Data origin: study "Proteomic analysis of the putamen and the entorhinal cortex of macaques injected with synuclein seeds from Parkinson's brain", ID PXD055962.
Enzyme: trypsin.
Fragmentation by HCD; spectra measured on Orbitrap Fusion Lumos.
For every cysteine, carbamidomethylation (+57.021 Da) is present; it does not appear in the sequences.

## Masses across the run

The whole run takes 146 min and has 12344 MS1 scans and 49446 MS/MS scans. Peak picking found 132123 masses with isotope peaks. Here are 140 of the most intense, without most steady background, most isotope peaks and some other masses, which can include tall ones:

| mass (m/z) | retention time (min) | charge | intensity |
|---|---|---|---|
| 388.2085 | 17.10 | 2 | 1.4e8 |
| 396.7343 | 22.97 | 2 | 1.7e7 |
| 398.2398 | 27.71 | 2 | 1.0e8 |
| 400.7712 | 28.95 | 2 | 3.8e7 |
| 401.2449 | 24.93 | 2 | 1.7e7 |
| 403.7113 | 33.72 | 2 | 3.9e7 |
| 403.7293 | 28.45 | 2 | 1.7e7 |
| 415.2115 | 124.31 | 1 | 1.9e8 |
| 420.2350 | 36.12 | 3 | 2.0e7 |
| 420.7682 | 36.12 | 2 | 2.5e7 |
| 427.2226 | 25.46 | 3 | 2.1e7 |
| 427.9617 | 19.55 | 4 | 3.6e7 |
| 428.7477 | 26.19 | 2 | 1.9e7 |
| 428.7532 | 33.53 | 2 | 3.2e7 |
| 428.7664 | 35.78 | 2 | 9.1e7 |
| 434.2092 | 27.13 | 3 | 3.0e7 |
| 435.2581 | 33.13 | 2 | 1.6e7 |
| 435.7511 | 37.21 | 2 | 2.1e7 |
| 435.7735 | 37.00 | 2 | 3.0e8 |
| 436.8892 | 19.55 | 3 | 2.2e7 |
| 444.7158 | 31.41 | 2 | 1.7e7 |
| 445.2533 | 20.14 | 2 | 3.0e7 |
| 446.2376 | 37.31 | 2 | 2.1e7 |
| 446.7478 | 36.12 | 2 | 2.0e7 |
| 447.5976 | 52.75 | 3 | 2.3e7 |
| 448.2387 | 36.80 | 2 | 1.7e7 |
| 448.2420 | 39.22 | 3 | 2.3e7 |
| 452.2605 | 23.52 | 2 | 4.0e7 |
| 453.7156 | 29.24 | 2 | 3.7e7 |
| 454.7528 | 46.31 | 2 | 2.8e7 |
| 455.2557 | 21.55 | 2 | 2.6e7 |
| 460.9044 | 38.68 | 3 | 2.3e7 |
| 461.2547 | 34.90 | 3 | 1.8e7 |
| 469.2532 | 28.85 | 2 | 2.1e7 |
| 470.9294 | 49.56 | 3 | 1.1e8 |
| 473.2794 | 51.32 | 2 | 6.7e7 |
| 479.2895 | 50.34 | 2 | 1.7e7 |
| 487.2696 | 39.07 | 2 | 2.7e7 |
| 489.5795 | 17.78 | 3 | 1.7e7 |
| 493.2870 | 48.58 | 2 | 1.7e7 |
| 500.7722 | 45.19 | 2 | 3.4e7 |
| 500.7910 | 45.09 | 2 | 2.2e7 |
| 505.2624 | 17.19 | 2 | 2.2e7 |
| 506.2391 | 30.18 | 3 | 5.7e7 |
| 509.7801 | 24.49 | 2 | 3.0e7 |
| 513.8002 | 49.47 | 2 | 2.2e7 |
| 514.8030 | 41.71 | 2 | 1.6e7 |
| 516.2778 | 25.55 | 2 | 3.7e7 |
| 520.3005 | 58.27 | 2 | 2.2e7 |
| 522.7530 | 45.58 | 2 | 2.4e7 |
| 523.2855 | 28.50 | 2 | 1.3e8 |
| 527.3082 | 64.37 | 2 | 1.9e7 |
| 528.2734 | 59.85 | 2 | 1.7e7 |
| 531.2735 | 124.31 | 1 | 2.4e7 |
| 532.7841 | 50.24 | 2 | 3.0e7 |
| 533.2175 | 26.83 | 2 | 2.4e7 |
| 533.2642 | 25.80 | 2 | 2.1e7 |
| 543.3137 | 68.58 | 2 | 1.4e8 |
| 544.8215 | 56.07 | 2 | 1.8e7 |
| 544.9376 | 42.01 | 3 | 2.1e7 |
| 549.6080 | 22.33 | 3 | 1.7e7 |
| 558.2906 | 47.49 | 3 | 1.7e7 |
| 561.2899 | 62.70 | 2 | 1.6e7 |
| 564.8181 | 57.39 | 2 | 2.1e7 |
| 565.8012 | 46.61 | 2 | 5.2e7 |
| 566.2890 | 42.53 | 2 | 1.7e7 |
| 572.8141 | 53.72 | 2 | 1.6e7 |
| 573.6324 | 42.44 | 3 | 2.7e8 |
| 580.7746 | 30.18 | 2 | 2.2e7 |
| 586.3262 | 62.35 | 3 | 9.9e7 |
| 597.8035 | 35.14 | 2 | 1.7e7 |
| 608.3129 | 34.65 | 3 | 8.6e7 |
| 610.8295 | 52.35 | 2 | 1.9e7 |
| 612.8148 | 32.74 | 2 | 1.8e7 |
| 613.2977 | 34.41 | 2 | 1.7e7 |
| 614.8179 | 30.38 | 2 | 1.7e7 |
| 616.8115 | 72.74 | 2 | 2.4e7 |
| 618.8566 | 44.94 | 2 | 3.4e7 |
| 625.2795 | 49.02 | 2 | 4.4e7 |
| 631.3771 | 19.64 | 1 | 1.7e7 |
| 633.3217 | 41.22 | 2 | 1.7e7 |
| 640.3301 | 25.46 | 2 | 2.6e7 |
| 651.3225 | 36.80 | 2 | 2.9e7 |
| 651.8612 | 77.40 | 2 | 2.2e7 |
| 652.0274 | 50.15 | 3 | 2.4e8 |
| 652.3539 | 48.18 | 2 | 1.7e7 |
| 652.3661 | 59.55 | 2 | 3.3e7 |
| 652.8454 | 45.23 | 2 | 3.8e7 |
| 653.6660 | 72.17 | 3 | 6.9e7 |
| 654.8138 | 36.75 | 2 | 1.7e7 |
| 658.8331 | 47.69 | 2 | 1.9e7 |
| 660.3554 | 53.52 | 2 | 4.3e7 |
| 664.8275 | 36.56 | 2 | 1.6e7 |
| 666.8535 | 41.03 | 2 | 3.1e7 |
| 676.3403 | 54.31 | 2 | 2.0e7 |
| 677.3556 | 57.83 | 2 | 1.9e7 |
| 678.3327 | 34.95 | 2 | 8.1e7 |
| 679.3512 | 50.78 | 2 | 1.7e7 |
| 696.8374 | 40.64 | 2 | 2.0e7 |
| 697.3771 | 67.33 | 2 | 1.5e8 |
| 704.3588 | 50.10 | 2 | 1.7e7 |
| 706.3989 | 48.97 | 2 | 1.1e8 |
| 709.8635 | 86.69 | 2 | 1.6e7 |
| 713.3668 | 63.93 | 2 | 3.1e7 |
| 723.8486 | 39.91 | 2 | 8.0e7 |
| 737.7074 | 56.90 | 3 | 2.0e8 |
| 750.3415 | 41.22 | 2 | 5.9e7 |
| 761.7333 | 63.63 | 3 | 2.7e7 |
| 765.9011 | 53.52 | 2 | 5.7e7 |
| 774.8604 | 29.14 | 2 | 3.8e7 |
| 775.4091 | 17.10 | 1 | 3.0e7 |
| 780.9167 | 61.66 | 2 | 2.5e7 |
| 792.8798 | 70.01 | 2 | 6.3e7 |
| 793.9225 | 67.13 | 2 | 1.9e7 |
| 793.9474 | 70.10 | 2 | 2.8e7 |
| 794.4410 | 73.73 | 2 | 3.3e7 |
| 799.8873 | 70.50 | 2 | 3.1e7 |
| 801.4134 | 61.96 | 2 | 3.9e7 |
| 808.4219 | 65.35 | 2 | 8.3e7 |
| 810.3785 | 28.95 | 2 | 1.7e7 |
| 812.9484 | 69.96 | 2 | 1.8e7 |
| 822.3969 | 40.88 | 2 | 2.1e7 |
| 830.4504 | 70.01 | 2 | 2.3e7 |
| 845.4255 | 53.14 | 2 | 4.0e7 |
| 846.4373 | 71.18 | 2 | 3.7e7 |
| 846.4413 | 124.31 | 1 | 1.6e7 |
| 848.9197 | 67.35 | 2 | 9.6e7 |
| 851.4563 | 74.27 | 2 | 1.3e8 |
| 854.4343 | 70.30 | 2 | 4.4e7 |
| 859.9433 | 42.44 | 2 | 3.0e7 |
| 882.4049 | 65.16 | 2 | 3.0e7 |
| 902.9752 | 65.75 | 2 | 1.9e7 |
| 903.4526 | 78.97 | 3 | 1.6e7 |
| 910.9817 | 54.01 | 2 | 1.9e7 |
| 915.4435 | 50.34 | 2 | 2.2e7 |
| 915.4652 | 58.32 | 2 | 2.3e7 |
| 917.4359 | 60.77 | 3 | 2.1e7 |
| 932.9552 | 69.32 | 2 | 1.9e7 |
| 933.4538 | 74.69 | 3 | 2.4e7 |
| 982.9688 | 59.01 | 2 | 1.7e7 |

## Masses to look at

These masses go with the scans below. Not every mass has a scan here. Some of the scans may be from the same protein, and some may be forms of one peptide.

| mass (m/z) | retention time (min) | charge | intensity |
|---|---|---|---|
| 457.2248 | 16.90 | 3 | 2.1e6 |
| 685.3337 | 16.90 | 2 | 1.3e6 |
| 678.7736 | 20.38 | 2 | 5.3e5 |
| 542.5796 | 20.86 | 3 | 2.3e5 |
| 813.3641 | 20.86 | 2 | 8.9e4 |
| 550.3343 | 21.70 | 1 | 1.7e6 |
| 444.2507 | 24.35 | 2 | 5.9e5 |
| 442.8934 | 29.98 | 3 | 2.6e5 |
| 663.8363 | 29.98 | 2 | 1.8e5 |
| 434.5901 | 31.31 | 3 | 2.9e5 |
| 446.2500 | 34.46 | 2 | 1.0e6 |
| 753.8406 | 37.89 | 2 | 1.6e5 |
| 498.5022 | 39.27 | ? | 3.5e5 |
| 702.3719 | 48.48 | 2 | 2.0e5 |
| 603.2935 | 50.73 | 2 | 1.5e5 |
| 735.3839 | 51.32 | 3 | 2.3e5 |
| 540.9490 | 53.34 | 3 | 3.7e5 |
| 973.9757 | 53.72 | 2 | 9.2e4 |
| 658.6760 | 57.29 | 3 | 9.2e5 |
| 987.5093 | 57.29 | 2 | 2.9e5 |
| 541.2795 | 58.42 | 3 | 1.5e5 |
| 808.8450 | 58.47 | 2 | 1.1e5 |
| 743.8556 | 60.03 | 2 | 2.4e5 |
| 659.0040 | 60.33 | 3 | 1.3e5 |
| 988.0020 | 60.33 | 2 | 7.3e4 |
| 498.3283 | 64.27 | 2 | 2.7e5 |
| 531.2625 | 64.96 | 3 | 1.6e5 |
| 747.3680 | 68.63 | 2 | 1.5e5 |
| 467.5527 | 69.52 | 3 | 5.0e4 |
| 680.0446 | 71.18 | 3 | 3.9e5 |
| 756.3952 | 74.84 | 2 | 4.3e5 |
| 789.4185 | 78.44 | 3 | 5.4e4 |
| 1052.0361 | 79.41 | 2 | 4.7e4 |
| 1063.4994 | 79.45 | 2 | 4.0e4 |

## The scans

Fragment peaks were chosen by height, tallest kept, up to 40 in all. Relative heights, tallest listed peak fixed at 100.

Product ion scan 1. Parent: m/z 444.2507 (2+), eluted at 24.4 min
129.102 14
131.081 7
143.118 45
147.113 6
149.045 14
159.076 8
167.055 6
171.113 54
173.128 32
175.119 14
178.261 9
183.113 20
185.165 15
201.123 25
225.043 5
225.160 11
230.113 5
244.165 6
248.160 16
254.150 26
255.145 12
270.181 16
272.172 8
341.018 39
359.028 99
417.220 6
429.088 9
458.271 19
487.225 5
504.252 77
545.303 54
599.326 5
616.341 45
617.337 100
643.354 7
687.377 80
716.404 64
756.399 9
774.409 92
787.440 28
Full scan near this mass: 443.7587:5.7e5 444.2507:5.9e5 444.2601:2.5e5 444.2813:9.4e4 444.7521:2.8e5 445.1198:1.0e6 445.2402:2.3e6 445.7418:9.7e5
Sequences that fit:
1. ISAASSVPR (99%)
From: SH3 domain containing GRB2 like 3, endophilin A3 (SH3GL3, A0A2I3N7A0, Papio anubis)
Matched peaks: 175.119 y1; 272.172 y2; 458.271 y4; 545.303 y5; 687.377 y7; 774.409 y8; 201.123 b2; 255.145 y2-17; 756.399 y8-18; 183.113 b2-18; 254.150 b3-18; 173.128 a2; 244.165 a3; 131.081 internal SA-28; 159.076 internal SA; 230.113 internal SAA

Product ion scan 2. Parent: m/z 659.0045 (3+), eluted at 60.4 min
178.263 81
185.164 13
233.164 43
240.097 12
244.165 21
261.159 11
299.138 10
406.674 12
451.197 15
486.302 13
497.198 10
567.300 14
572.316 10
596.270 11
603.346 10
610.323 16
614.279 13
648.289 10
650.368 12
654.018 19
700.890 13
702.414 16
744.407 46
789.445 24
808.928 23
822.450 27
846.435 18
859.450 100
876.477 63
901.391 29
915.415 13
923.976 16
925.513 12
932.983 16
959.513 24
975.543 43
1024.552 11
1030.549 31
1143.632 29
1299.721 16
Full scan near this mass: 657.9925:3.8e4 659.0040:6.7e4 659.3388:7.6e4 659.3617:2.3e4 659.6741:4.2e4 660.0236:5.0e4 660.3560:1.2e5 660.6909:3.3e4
Sequences that fit:
1. EQAN(deam)AVSEAVVSSVNTVAAK (85%)
From: Gamma-synuclein (A0A096P4D2, Papio anubis)
Matched peaks: 603.346 y6; 702.414 y7; 789.445 y8; 876.477 y9; 975.543 y10; 859.450 y18(2+); 614.279 b6; 901.391 b9; 240.097 b2-18; 497.198 b5-18; 596.270 b6-18

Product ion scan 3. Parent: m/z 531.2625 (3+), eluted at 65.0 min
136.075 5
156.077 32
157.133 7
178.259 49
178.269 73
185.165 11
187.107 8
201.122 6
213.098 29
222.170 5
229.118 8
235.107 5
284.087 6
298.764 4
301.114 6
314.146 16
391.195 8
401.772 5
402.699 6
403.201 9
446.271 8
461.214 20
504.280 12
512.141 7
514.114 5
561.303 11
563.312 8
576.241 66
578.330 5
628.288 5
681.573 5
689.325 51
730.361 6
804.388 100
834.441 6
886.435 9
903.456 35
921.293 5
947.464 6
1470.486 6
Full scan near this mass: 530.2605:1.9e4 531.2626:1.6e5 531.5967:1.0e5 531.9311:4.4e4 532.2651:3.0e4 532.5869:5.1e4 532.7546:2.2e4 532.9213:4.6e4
Sequences that fit:
1. M(ox)DDIVVVAQGSQASR (60%)
From: BLOC-1-related complex subunit 5 (BORCS5, A0A8I5MZ36, Papio anubis), if the peptide is right
Matched peaks: 804.388 y8; 402.699 y8(2+); 903.456 y9; 689.325 b6; 886.435 y9-17

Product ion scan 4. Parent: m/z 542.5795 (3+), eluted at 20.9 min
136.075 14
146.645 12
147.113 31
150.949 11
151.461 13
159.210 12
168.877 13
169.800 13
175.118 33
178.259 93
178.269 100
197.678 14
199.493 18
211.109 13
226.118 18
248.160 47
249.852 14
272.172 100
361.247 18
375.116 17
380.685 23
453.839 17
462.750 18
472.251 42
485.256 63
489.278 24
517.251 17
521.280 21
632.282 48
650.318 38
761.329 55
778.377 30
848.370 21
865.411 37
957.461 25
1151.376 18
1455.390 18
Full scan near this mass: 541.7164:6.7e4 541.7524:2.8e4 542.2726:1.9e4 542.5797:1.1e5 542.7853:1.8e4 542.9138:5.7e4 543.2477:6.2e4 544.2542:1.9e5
Sequences that fit:
1. LRSDCESQECITK (99%)
From: LanC-like protein 2 (LANCL2, A0A096NW13, Papio anubis)
Matched peaks: 147.113 y1; 248.160 y2; 361.247 y3; 521.280 y4; 650.318 y5; 778.377 y6; 865.411 y7; 472.251 b4; 632.282 b5; 761.329 b6; 380.685 y6-18(2+)

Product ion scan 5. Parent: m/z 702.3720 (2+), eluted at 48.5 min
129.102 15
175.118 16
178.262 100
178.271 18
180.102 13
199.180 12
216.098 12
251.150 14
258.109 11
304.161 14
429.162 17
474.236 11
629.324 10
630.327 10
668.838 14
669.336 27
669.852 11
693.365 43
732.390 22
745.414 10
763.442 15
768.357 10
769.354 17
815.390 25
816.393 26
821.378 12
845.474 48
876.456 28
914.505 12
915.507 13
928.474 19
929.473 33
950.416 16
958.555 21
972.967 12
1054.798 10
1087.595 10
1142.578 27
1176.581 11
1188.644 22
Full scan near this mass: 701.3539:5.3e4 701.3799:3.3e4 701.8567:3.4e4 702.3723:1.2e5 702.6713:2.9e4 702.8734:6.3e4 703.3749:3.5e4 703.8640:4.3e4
Sequences that fit:
1. QSTEILQELQSK (99%)
From: SH3 domain containing GRB2 like 3, endophilin A3 (SH3GL3, A0A2I3N7A0, Papio anubis)
Matched peaks: 732.390 y6; 845.474 y7; 958.555 y8; 1087.595 y9; 1188.644 y10; 216.098 b2; 129.102 y1-18; 429.162 b4-17; 693.365 precursor-18(2+)

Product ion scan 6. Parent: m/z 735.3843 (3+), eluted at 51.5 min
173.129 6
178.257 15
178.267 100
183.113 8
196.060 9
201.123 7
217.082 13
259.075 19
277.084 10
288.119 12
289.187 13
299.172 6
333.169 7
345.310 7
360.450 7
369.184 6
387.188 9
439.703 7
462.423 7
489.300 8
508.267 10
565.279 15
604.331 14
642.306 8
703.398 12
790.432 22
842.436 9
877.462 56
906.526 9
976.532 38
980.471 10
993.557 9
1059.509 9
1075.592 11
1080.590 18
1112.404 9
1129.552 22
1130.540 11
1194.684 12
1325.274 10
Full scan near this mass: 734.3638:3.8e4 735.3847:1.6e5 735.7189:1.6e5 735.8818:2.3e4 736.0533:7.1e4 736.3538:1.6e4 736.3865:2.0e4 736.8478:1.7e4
Sequences that fit:
1. TKEQANAVSEAVVSSVN(deam)TVAAK (90%)
From: Gamma-synuclein (A0A096P4D2, Papio anubis)
Matched peaks: 289.187 y3; 489.300 y5; 604.331 y6; 703.398 y7; 790.432 y8; 877.462 y9; 976.532 y10; 1075.592 y11; 842.436 b8; 1129.552 b11; 565.279 b11(2+); 201.123 y2-17; 288.119 internal SEA; 387.188 internal AVSE

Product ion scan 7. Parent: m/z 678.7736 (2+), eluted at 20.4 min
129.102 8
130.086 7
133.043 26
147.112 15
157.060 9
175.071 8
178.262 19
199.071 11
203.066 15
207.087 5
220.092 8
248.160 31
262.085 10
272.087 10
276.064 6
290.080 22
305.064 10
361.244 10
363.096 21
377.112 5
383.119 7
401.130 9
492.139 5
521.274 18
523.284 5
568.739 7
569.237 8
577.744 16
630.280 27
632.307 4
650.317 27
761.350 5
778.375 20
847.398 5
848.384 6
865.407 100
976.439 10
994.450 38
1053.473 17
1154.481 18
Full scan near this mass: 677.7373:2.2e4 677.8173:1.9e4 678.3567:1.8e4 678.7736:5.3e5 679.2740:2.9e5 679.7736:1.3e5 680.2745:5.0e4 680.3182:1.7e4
Against scan 4, the neutral mass is about 269.18 Da lighter. Recurring here: scan 4's y1, y2, y3, y4, y5, y6 and y7. Shifted by that mass: that scan's b4 to 203.066 (b2 here), b5 to 363.096 (b3 here), b6 to 492.139 (b4 here).
Sequences that fit:
1. SDCESQECITK (99%)
From: LanC-like protein 2 (LANCL2, A0A096NW13, Papio anubis)
Matched peaks: 147.112 y1; 248.160 y2; 361.244 y3; 521.274 y4; 650.317 y5; 778.375 y6; 865.407 y7; 994.450 y8; 1154.481 y9; 577.744 y9(2+); 203.066 b2; 363.096 b3; 492.139 b4; 129.102 y1-18; 130.086 y1-17; 632.307 y5-18; 761.350 y6-17; 847.398 y7-18; 848.384 y7-17; 976.439 y8-18; 568.739 y9-18(2+); 175.071 a2; 262.085 internal CE-28; 276.064 internal DC; 290.080 internal CE; 377.112 internal CES; 133.043 imm C(cam); 569.237 y9-18(2+) iso1

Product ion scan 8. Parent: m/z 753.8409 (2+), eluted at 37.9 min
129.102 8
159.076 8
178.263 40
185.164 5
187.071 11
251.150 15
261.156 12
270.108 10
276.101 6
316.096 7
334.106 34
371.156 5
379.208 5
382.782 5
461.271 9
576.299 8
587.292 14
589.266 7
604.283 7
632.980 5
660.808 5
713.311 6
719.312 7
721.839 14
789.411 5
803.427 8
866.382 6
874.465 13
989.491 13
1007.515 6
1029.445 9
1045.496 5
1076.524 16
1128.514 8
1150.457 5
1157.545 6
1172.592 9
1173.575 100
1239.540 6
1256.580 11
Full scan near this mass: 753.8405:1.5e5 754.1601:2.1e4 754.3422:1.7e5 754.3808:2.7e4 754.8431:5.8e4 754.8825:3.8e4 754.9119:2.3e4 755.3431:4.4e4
Sequences that fit:
1. DAM(ox)PSDANLN(deam)SINK (95%)
From: Serine/threonine-protein phosphatase (PPP3CA, A0A2I3N1U0, Papio anubis)
Matched peaks: 261.156 y2; 461.271 y4; 576.299 y5; 803.427 y7; 874.465 y8; 989.491 y9; 1076.524 y10; 1173.575 y11; 587.292 y11(2+); 660.808 y12(2+); 187.071 b2; 334.106 b3; 129.102 y1-18; 270.108 b3-64; 316.096 b3-18; 159.076 a2; 721.839 precursor-64(2+); 371.156 internal PSDA

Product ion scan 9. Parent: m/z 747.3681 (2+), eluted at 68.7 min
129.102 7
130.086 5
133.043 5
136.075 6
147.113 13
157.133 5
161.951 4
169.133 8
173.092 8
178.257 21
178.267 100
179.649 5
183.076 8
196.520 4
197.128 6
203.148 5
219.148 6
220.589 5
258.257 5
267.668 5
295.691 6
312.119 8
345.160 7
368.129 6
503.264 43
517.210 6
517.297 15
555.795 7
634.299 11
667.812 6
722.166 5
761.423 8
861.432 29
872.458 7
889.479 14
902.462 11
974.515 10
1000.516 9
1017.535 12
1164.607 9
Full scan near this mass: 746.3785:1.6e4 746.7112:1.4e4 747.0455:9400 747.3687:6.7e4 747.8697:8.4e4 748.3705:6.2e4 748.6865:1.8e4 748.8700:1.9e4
Sequences that fit:
1. EAEFQQMLEQLK (80%)
2. EAEFQQMIEQLK (15%)
Mass alone cannot separate the I and L versions.
From: Sodium channel protein (SCN2A, A0A096MV77, Papio anubis)
Matched peaks under the best match: 147.113 y1; 517.297 y4; 761.423 y6; 889.479 y7; 1017.535 y8; 1164.607 y9; 129.102 y1-18; 130.086 y1-17; 872.458 y7-17; 1000.516 y8-17; 183.076 b2-18; 312.119 b3-18; 173.092 a2

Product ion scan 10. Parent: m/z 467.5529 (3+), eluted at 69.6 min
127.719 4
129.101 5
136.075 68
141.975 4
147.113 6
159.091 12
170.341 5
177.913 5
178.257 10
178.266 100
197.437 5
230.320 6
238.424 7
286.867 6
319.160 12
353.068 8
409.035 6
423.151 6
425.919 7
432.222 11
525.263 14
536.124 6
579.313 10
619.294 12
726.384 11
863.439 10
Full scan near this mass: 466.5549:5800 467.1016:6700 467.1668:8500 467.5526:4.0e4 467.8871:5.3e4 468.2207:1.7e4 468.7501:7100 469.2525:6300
Sequences that fit:
1. YGMWHFLFGDK (99%)
From: NADH dehydrogenase [ubiquinone] 1 alpha subcomplex subunit 10, mitochondrial (NDUFA10, A0A096NPA4, Papio anubis)
Matched peaks: 147.113 y1; 319.160 y3; 579.313 y5; 726.384 y6; 863.439 y7; 432.222 y7(2+); 525.263 y8(2+); 619.294 y10(2+); 129.101 y1-18; 136.075 imm Y; 159.091 imm W

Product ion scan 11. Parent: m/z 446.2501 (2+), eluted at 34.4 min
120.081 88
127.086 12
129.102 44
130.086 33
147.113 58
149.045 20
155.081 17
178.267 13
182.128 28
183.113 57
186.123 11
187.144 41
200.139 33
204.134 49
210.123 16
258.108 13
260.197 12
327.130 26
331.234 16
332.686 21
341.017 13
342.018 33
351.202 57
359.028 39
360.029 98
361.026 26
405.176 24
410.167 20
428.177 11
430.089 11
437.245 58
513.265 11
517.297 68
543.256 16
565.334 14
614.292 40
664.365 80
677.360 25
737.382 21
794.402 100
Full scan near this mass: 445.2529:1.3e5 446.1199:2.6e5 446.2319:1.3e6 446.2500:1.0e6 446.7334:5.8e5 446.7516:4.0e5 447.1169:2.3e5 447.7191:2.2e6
Sequences that fit:
1. QVFGEAIK (99%)
From: Cathepsin D (CTSD, A9L947, Papio anubis)
Matched peaks: 147.113 y1; 260.197 y2; 331.234 y3; 517.297 y5; 664.365 y6; 332.686 y6(2+); 129.102 y1-18; 130.086 y1-17; 210.123 b2-18; 543.256 b5-18; 614.292 b6-18; 200.139 a2; 437.245 precursor-18(2+); 258.108 internal GEA; 405.176 internal FGEA; 120.081 imm F

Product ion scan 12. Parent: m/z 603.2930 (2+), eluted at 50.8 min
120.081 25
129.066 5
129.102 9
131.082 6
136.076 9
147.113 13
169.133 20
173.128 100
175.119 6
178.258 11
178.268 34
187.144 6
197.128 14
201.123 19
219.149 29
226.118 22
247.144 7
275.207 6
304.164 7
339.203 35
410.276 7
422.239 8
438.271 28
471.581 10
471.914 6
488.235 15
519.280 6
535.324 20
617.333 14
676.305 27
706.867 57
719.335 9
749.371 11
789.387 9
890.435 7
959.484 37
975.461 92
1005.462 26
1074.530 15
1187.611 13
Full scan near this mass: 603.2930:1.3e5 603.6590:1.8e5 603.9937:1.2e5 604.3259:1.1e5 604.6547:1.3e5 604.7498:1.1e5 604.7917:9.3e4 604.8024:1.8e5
Sequences that fit:
1. SLDTLGWEER (99%)
From: 4'-phosphopantetheine phosphatase (PANK4, A0A096MQI8, Papio anubis)
Matched peaks: 175.119 y1; 304.164 y2; 676.305 y5; 789.387 y6; 890.435 y7; 1005.462 y8; 201.123 b2; 173.128 a2
Apparently also in the isolation window: SLPVPQLVPETEDEKK [z=3] - 147.113 y1; 275.207 y2; 519.280 y4; 749.371 y6; 975.461 y8; 1074.530 y9; 1187.611 y10

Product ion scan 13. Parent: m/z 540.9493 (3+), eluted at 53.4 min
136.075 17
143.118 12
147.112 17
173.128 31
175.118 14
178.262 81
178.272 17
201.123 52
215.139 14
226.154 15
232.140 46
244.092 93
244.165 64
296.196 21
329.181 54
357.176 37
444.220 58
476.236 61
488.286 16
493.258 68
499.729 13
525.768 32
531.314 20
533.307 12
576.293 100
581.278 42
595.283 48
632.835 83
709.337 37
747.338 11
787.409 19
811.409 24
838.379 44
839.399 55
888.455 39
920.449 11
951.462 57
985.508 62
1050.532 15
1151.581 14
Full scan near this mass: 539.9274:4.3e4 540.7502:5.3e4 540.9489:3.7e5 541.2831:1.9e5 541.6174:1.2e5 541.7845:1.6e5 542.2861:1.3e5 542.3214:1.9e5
Sequences that fit: unknown

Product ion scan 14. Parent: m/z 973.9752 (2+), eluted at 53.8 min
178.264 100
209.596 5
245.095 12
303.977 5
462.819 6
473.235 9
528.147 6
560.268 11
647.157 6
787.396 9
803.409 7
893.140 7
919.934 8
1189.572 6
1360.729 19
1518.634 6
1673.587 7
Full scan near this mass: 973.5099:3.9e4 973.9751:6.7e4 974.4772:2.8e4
Sequences that fit:
1. VVAEGFDSANGINISPDNK (60%)
From: Paraoxonase (PON2, A0A2I3LH95, Papio anubis), if the peptide is right
Matched peaks: 473.235 y4; 560.268 y5; 787.396 y7

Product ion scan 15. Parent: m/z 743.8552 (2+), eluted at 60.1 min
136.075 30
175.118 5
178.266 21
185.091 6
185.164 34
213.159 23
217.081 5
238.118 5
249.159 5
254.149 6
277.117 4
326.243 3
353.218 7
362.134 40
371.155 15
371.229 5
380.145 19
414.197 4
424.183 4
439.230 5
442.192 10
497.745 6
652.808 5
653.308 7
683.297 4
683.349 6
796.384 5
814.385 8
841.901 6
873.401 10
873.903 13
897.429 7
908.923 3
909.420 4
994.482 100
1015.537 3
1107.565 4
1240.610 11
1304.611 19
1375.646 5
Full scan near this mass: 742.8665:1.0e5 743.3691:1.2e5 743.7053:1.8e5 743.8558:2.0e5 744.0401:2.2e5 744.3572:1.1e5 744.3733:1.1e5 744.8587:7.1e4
Sequences that fit:
1. DTYIPTIEDTYR (99%)
From: DIRAS family GTPase 1 (DIRAS1, A0A0A0MWM7, Papio anubis)
Matched peaks: 175.118 y1; 439.230 y3; 683.297 y5; 796.384 y6; 897.429 y7; 994.482 y8; 497.745 y8(2+); 1107.565 y9; 217.081 b2; 380.145 b3; 362.134 b3-18; 136.075 imm Y

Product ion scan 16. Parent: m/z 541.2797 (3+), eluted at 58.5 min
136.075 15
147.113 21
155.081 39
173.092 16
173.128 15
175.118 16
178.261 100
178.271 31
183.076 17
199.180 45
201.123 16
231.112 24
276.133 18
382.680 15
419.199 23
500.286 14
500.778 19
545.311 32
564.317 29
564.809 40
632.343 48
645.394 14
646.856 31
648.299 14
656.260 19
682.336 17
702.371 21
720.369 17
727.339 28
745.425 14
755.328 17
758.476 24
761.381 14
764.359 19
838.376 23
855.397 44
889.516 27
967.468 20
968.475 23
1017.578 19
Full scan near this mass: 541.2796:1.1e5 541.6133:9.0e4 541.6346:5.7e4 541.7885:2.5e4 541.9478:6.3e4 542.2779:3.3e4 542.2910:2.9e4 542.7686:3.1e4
Sequences that fit:
1. EAEFQQMLEQLKK (80%)
2. EAEFQQMIEQLKK (15%)
Mass alone cannot separate the I and L versions.
From: Sodium channel protein (SCN2A, A0A096MV77, Papio anubis)
Matched peaks under the best match: 147.113 y1; 645.394 y5; 758.476 y6; 889.516 y7; 1017.578 y8; 646.856 y10(2+); 500.286 y8-18(2+); 500.778 y8-17(2+); 564.317 y9-18(2+); 564.809 y9-17(2+); 702.371 y11-18(2+); 183.076 b2-18; 173.092 a2

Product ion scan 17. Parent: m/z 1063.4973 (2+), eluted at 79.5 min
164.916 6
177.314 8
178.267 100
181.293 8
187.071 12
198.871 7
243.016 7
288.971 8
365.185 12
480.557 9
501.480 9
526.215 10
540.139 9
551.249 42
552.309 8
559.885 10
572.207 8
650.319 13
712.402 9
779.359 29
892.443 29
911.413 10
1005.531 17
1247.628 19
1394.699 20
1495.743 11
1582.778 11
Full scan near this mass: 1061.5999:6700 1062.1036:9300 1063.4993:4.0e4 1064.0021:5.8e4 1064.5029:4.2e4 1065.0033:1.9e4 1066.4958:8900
Sequences that fit:
1. ELGEDSTFGNALIEVGESMK (99%)
From: SH3 domain containing GRB2 like 3, endophilin A3 (SH3GL3, A0A2I3N7A0, Papio anubis)
Matched peaks: 365.185 y3; 551.249 y5; 650.319 y6; 779.359 y7; 892.443 y8; 1005.531 y9; 1247.628 y12; 1394.699 y13; 1495.743 y14; 1582.778 y15; 526.215 b5-18; 187.071 internal GE

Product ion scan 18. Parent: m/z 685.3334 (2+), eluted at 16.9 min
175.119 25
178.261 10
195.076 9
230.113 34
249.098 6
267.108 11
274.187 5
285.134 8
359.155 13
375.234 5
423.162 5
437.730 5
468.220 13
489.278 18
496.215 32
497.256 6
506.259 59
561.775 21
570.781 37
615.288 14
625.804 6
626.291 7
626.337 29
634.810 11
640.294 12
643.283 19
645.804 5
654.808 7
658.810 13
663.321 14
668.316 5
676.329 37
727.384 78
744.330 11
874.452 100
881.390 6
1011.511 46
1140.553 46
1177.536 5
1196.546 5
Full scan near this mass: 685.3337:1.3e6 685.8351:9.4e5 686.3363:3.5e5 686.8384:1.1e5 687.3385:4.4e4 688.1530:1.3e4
Sequences that fit:
1. TQEHFTHNTVR (99%)
From: Serine/threonine-protein phosphatase (PPP3CA, A0A2I3N1U0, Papio anubis)
Matched peaks: 175.119 y1; 274.187 y2; 375.234 y3; 489.278 y4; 626.337 y5; 727.384 y6; 874.452 y7; 437.730 y7(2+); 1011.511 y8; 506.259 y8(2+); 1140.553 y9; 570.781 y9(2+); 634.810 y10(2+); 230.113 b2; 359.155 b3; 496.215 b4; 643.283 b5; 744.330 b6; 881.390 b7; 497.256 y8-18(2+); 561.775 y9-18(2+); 625.804 y10-18(2+); 626.291 y10-17(2+); 1177.536 b10-18; 468.220 a4; 615.288 a5; 676.329 precursor-18(2+); 249.098 internal EH-18; 267.108 internal EH; 285.134 internal HF

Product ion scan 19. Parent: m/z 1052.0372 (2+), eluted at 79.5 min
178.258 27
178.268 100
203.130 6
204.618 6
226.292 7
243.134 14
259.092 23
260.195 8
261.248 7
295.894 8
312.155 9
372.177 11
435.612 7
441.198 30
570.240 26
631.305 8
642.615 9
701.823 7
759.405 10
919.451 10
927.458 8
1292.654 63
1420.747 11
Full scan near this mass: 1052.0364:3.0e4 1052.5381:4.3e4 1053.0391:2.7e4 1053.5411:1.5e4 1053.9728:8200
Sequences that fit:
1. (pyro)-QSLEELKPIYEQICEIK (90%)
From: DIRAS family GTPase 2 (DIRAS2, A0A096NE98, Papio anubis)
Matched peaks: 260.195 y2; 919.451 y7; 1292.654 y10; 1420.747 y11; 312.155 b3; 441.198 b4; 570.240 b5; 372.177 internal LEE; 631.305 internal PIYEQ

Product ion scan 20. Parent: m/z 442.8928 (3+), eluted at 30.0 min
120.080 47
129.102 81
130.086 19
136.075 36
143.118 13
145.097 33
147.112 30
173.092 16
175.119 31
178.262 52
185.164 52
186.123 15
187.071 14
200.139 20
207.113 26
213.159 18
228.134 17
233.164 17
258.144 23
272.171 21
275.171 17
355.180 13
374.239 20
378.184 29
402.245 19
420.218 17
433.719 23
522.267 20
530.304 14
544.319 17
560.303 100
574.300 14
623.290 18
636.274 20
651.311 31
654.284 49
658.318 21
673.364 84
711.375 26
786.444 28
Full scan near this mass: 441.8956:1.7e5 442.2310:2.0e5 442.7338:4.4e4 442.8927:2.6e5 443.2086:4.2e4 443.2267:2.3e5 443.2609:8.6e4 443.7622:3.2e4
Sequences that fit:
1. GHSLSDGLGEVQK (90%)
From: Metaxin-2 (MTX2, A0A2I3LVZ2, Papio anubis)
Matched peaks: 147.112 y1; 275.171 y2; 374.239 y3; 560.303 y5; 654.284 b7; 129.102 y1-18; 130.086 y1-17; 258.144 y2-17; 636.274 b7-18; 228.134 internal GLG

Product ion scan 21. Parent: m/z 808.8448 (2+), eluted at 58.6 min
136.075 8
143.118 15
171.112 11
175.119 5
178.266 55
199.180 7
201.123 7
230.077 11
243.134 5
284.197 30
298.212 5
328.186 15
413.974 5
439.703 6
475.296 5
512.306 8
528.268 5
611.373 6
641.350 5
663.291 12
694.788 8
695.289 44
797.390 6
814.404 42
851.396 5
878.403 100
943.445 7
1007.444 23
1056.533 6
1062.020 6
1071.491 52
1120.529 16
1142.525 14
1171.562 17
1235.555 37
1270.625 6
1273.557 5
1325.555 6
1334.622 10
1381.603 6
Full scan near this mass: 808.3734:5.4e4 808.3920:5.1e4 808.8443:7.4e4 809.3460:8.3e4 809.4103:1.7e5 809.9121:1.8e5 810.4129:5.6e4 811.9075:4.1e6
Sequences that fit:
1. DNNMAPYYEALCR (90%)
From: 26S proteasome non-ATPase regulatory subunit 6 (PSMD6, A0A096NDX7, Papio anubis)
Matched peaks: 175.119 y1; 1071.491 y8; 1142.525 y9; 1273.557 y10; 230.077 b2; 136.075 imm Y
Apparently also in the isolation window: AVLVDLEPGTM(ox)DSVR [z=2] - 171.112 b2; 284.197 b3; 611.373 b6; 878.403 y8; 1007.444 y9; 1120.529 y10; 1235.555 y11; 1334.622 y12

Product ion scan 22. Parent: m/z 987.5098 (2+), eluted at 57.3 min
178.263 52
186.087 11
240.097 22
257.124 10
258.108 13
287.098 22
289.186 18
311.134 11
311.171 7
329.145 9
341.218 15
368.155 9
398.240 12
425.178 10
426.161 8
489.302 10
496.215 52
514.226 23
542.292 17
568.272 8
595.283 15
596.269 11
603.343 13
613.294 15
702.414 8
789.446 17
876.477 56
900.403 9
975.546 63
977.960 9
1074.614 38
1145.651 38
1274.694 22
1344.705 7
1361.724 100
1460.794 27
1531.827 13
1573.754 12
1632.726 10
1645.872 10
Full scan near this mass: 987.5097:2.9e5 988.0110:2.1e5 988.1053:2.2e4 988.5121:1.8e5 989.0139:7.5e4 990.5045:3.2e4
Compared with scan 2, the neutral mass is about 0.99 Da lighter. Shared peaks include that scan's y6, y7, y8, y9 and y10. Shifted by that mass: scan 2's b6 to 613.294, b9 to 900.403.
Sequences that fit:
1. EQANAVSEAVVSSVNTVAAK (99%)
From: Gamma-synuclein (A0A096P4D2, Papio anubis)
Matched peaks: 289.186 y3; 489.302 y5; 603.343 y6; 702.414 y7; 789.446 y8; 876.477 y9; 975.546 y10; 1074.614 y11; 1145.651 y12; 1274.694 y13; 1361.724 y14; 1460.794 y15; 1531.827 y16; 1645.872 y17; 258.108 b2; 329.145 b3; 514.226 b5; 613.294 b6; 900.403 b9; 1344.705 y14-17; 240.097 b2-18; 311.134 b3-18; 425.178 b4-18; 426.161 b4-17; 496.215 b5-18; 595.283 b6-18; 596.269 b6-17; 186.087 internal AN; 257.124 internal ANA

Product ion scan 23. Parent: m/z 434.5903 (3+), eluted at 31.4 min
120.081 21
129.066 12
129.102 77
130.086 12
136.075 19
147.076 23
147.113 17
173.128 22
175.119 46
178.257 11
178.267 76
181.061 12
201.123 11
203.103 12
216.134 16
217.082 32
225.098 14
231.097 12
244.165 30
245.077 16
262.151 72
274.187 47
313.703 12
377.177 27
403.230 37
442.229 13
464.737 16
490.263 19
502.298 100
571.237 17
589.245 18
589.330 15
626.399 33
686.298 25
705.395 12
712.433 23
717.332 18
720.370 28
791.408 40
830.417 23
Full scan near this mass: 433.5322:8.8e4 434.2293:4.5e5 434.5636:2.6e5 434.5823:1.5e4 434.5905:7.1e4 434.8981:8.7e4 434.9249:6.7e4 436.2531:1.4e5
Sequences that fit:
1. KLNPSFLDLVR (55%)
From: Solute carrier family 22 member 2 (SLC22A2, A0A096NZX4, Papio anubis), if the peptide is right
Matched peaks: 175.119 y1; 274.187 y2; 502.298 y4; 262.151 b5-17(2+); 120.081 imm F
Apparently also in the isolation window: SSLSHAMVIDSR [z=3] - 377.177 y3; 490.263 y4; 589.330 y5; 720.370 y6; 791.408 y7

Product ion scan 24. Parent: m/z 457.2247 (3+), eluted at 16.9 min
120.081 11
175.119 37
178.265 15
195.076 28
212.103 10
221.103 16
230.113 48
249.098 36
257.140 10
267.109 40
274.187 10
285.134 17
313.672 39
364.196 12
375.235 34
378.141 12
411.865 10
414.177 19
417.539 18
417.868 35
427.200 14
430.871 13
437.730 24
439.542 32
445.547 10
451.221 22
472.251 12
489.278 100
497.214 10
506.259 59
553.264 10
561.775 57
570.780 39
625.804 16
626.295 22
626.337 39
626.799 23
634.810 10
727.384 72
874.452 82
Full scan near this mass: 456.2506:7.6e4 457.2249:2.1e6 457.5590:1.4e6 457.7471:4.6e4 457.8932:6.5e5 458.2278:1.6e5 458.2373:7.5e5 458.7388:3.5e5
Same neutral mass as scan 18, at another charge and at about the same time. Shared peaks include scan 18's y4, y5, y6, y7, y7(2+), y8(2+), y9(2+) and y10(2+).
Sequences that fit:
1. TQEHFTHNTVR (99%)
From: Serine/threonine-protein phosphatase (PPP3CA, A0A2I3N1U0, Papio anubis)
Matched peaks: 175.119 y1; 274.187 y2; 375.235 y3; 489.278 y4; 626.337 y5; 313.672 y5(2+); 727.384 y6; 364.196 y6(2+); 874.452 y7; 437.730 y7(2+); 506.259 y8(2+); 570.780 y9(2+); 634.810 y10(2+); 230.113 b2; 472.251 y4-17; 561.775 y9-18(2+); 625.804 y10-18(2+); 626.295 y10-17(2+); 212.103 b2-18; 451.221 precursor-18(3+); 249.098 internal EH-18; 257.140 internal HF-28; 267.109 internal EH; 285.134 internal HF; 414.177 internal EHF; 120.081 imm F; 626.799 y10-17(2+) iso1

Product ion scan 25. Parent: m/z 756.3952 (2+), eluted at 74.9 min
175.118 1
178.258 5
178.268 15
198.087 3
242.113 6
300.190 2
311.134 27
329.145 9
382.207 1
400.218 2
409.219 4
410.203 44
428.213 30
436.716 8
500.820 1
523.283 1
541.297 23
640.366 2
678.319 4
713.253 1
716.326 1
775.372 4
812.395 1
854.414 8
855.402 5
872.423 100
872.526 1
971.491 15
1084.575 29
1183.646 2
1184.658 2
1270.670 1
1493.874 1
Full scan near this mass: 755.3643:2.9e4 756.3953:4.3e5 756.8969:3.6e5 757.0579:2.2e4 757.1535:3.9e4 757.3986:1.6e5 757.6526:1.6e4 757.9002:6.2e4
Sequences that fit:
1. (ac)-AQSVLVPPGPDSFR (99%)
From: Sodium channel protein (SCN2A, A0A096MV77, Papio anubis)
Matched peaks: 175.118 y1; 409.219 y3; 678.319 y6; 775.372 y7; 872.423 y8; 436.716 y8(2+); 971.491 y9; 1084.575 y10; 1183.646 y11; 1270.670 y12; 242.113 b2; 329.145 b3; 428.213 b4; 541.297 b5; 640.366 b6; 854.414 y8-18; 855.402 y8-17; 311.134 b3-18; 410.203 b4-18; 523.283 b5-18; 400.218 a4; 300.190 internal SVL; 1184.658 y11 iso1

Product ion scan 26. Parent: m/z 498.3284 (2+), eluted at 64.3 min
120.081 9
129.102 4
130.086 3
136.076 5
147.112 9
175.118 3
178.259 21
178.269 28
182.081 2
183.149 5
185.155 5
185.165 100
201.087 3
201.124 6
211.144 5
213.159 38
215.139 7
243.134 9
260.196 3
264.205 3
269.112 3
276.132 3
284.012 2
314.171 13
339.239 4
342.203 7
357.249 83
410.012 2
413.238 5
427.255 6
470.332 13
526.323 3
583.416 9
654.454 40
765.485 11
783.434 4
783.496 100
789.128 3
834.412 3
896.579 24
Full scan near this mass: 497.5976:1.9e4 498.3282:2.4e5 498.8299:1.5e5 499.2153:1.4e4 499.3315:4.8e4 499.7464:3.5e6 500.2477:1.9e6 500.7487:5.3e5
Sequences that fit: unidentified

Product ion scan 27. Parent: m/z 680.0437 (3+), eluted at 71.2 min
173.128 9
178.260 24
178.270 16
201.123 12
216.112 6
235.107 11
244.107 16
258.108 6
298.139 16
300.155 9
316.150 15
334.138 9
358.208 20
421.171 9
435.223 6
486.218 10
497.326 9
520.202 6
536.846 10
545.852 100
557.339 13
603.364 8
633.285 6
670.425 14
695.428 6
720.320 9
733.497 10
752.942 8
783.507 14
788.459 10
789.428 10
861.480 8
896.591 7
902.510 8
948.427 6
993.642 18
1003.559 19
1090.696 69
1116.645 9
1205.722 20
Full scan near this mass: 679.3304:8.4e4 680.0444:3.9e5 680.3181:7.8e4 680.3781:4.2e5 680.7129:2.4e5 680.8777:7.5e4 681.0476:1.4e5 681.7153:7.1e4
Sequences that fit:
1. LSDFADALDPPLLIAKPNK (99%)
From: Sodium channel protein (SCN2A, A0A096MV77, Papio anubis)
Matched peaks: 358.208 y3; 557.339 y5; 670.425 y6; 783.507 y7; 896.591 y8; 993.642 y9; 497.326 y9(2+); 1090.696 y10; 545.852 y10(2+); 1205.722 y11; 603.364 y11(2+); 695.428 y13(2+); 752.942 y14(2+); 788.459 y15(2+); 201.123 b2; 316.150 b3; 720.320 b7; 948.427 b9; 298.139 b3-18; 173.128 a2; 258.108 internal ADA; 300.155 internal DAL; 334.138 internal DFA; 421.171 internal SDFA
Apparently also in the isolation window: GWLTINNIGIMK [z=2] - 244.107 b2; 789.428 y7; 902.510 y8; 1003.559 y9; 1116.645 y10

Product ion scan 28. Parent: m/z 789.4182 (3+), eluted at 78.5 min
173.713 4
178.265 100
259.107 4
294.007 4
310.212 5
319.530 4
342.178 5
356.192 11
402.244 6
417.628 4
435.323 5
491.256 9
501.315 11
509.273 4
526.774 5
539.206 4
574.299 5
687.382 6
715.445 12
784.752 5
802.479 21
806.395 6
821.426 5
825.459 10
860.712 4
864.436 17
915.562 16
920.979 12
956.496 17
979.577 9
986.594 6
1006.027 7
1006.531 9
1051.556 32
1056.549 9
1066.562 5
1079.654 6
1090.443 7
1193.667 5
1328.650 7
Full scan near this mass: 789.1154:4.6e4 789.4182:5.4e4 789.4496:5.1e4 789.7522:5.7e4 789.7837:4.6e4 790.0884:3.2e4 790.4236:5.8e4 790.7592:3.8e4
Sequences that fit:
1. LNQVAISQALSNALHSLDGATSR (90%)
From: Astrotactin 1 (ASTN1, A0A096NXQ8, Papio anubis)
Matched peaks: 491.256 y5; 806.395 y8; 1056.549 y10; 1328.650 y13; 864.436 y17(2+); 920.979 y18(2+); 956.496 y19(2+); 1006.027 y20(2+); 356.192 b3; 509.273 b5-17; 342.178 internal NQV; 1006.531 y20(2+) iso1
Apparently also in the isolation window: KPLVIIAEDVDGEALSTLVLNR [z=3] - 402.244 y3; 501.315 y4; 715.445 y6; 802.479 y7; 915.562 y8; 979.577 b9; 986.594 y9

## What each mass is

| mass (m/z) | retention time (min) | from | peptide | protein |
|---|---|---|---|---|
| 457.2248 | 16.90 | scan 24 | TQEHFTHNTVR | PPP3CA |
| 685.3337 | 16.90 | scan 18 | TQEHFTHNTVR | PPP3CA |
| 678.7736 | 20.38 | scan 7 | SDCESQECITK | LANCL2 |
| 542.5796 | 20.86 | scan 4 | LRSDCESQECITK | LANCL2 |
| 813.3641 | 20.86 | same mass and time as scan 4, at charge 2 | LRSDCESQECITK | LANCL2 |
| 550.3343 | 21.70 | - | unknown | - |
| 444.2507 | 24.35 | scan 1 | ISAASSVPR | SH3GL3 |
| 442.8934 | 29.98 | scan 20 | GHSLSDGLGEVQK | MTX2 |
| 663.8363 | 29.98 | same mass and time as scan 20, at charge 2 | GHSLSDGLGEVQK | MTX2 |
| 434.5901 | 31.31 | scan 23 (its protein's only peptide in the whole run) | KLNPSFLDLVR (uncertain) | SLC22A2, if the peptide is right (rests on one peptide) |
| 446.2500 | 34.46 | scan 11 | QVFGEAIK | CTSD |
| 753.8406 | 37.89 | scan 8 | DAM(ox)PSDANLN(deam)SINK | PPP3CA |
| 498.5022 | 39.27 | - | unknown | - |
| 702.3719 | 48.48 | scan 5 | QSTEILQELQSK | SH3GL3 |
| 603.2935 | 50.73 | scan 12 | SLDTLGWEER | PANK4 |
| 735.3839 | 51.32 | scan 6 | TKEQANAVSEAVVSSVN(deam)TVAAK | Gamma-synuclein (A0A096P4D2) |
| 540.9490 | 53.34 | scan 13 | unknown | - |
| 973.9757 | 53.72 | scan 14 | VVAEGFDSANGINISPDNK (uncertain) | PON2, if the peptide is right |
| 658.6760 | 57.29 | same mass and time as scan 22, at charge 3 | EQANAVSEAVVSSVNTVAAK | Gamma-synuclein (A0A096P4D2) |
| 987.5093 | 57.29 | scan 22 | EQANAVSEAVVSSVNTVAAK | Gamma-synuclein (A0A096P4D2) |
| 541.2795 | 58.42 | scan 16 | EAEFQQMLEQLKK (I or L uncertain) | SCN2A |
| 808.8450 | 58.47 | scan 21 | DNNMAPYYEALCR | PSMD6 |
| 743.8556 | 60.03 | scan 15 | DTYIPTIEDTYR | DIRAS1 |
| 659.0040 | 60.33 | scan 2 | EQAN(deam)AVSEAVVSSVNTVAAK | Gamma-synuclein (A0A096P4D2) |
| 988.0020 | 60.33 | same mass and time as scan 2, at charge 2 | EQAN(deam)AVSEAVVSSVNTVAAK | Gamma-synuclein (A0A096P4D2) |
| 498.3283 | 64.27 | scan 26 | unknown | - |
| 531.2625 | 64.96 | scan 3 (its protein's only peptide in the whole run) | M(ox)DDIVVVAQGSQASR (uncertain) | BORCS5, if the peptide is right (rests on one peptide) |
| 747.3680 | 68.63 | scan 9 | EAEFQQMLEQLK (I or L uncertain) | SCN2A |
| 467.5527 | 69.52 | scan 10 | YGMWHFLFGDK | NDUFA10 |
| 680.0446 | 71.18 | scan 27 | LSDFADALDPPLLIAKPNK | SCN2A |
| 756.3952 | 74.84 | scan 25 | (ac)-AQSVLVPPGPDSFR | SCN2A |
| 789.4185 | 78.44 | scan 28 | LNQVAISQALSNALHSLDGATSR | ASTN1 |
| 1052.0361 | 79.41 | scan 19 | (pyro)-QSLEELKPIYEQICEIK | DIRAS2 |
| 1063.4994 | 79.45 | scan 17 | ELGEDSTFGNALIEVGESMK | SH3GL3 |

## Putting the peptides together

- Scans 1, 5 and 17: 3 peptides of SH3 domain containing GRB2 like 3, endophilin A3 (SH3GL3, A0A2I3N7A0, Papio anubis). These scans cover residues 103-122, 228-239 and 244-252 of its 347 residues.
- Scans 2, 6 and 22: 2 peptides of Gamma-synuclein (A0A096P4D2, Papio anubis). These scans cover residues 59-80 of its 127 residues.
- Scans 4 and 7: 2 peptides of LanC-like protein 2 (LANCL2, A0A096NW13, Papio anubis). These scans cover residues 165-177 of its 450 residues.
- Scans 8, 18 and 24: 2 peptides of Serine/threonine-protein phosphatase (PPP3CA, A0A2I3N1U0, Papio anubis). These scans cover residues 284-294 and 528-541 of its 561 residues.
- Scans 9, 16, 25 and 27: 4 peptides of Sodium channel protein (SCN2A, A0A096MV77, Papio anubis). These scans cover residues 2-15, 443-455 and 1818-1836 of its 2005 residues.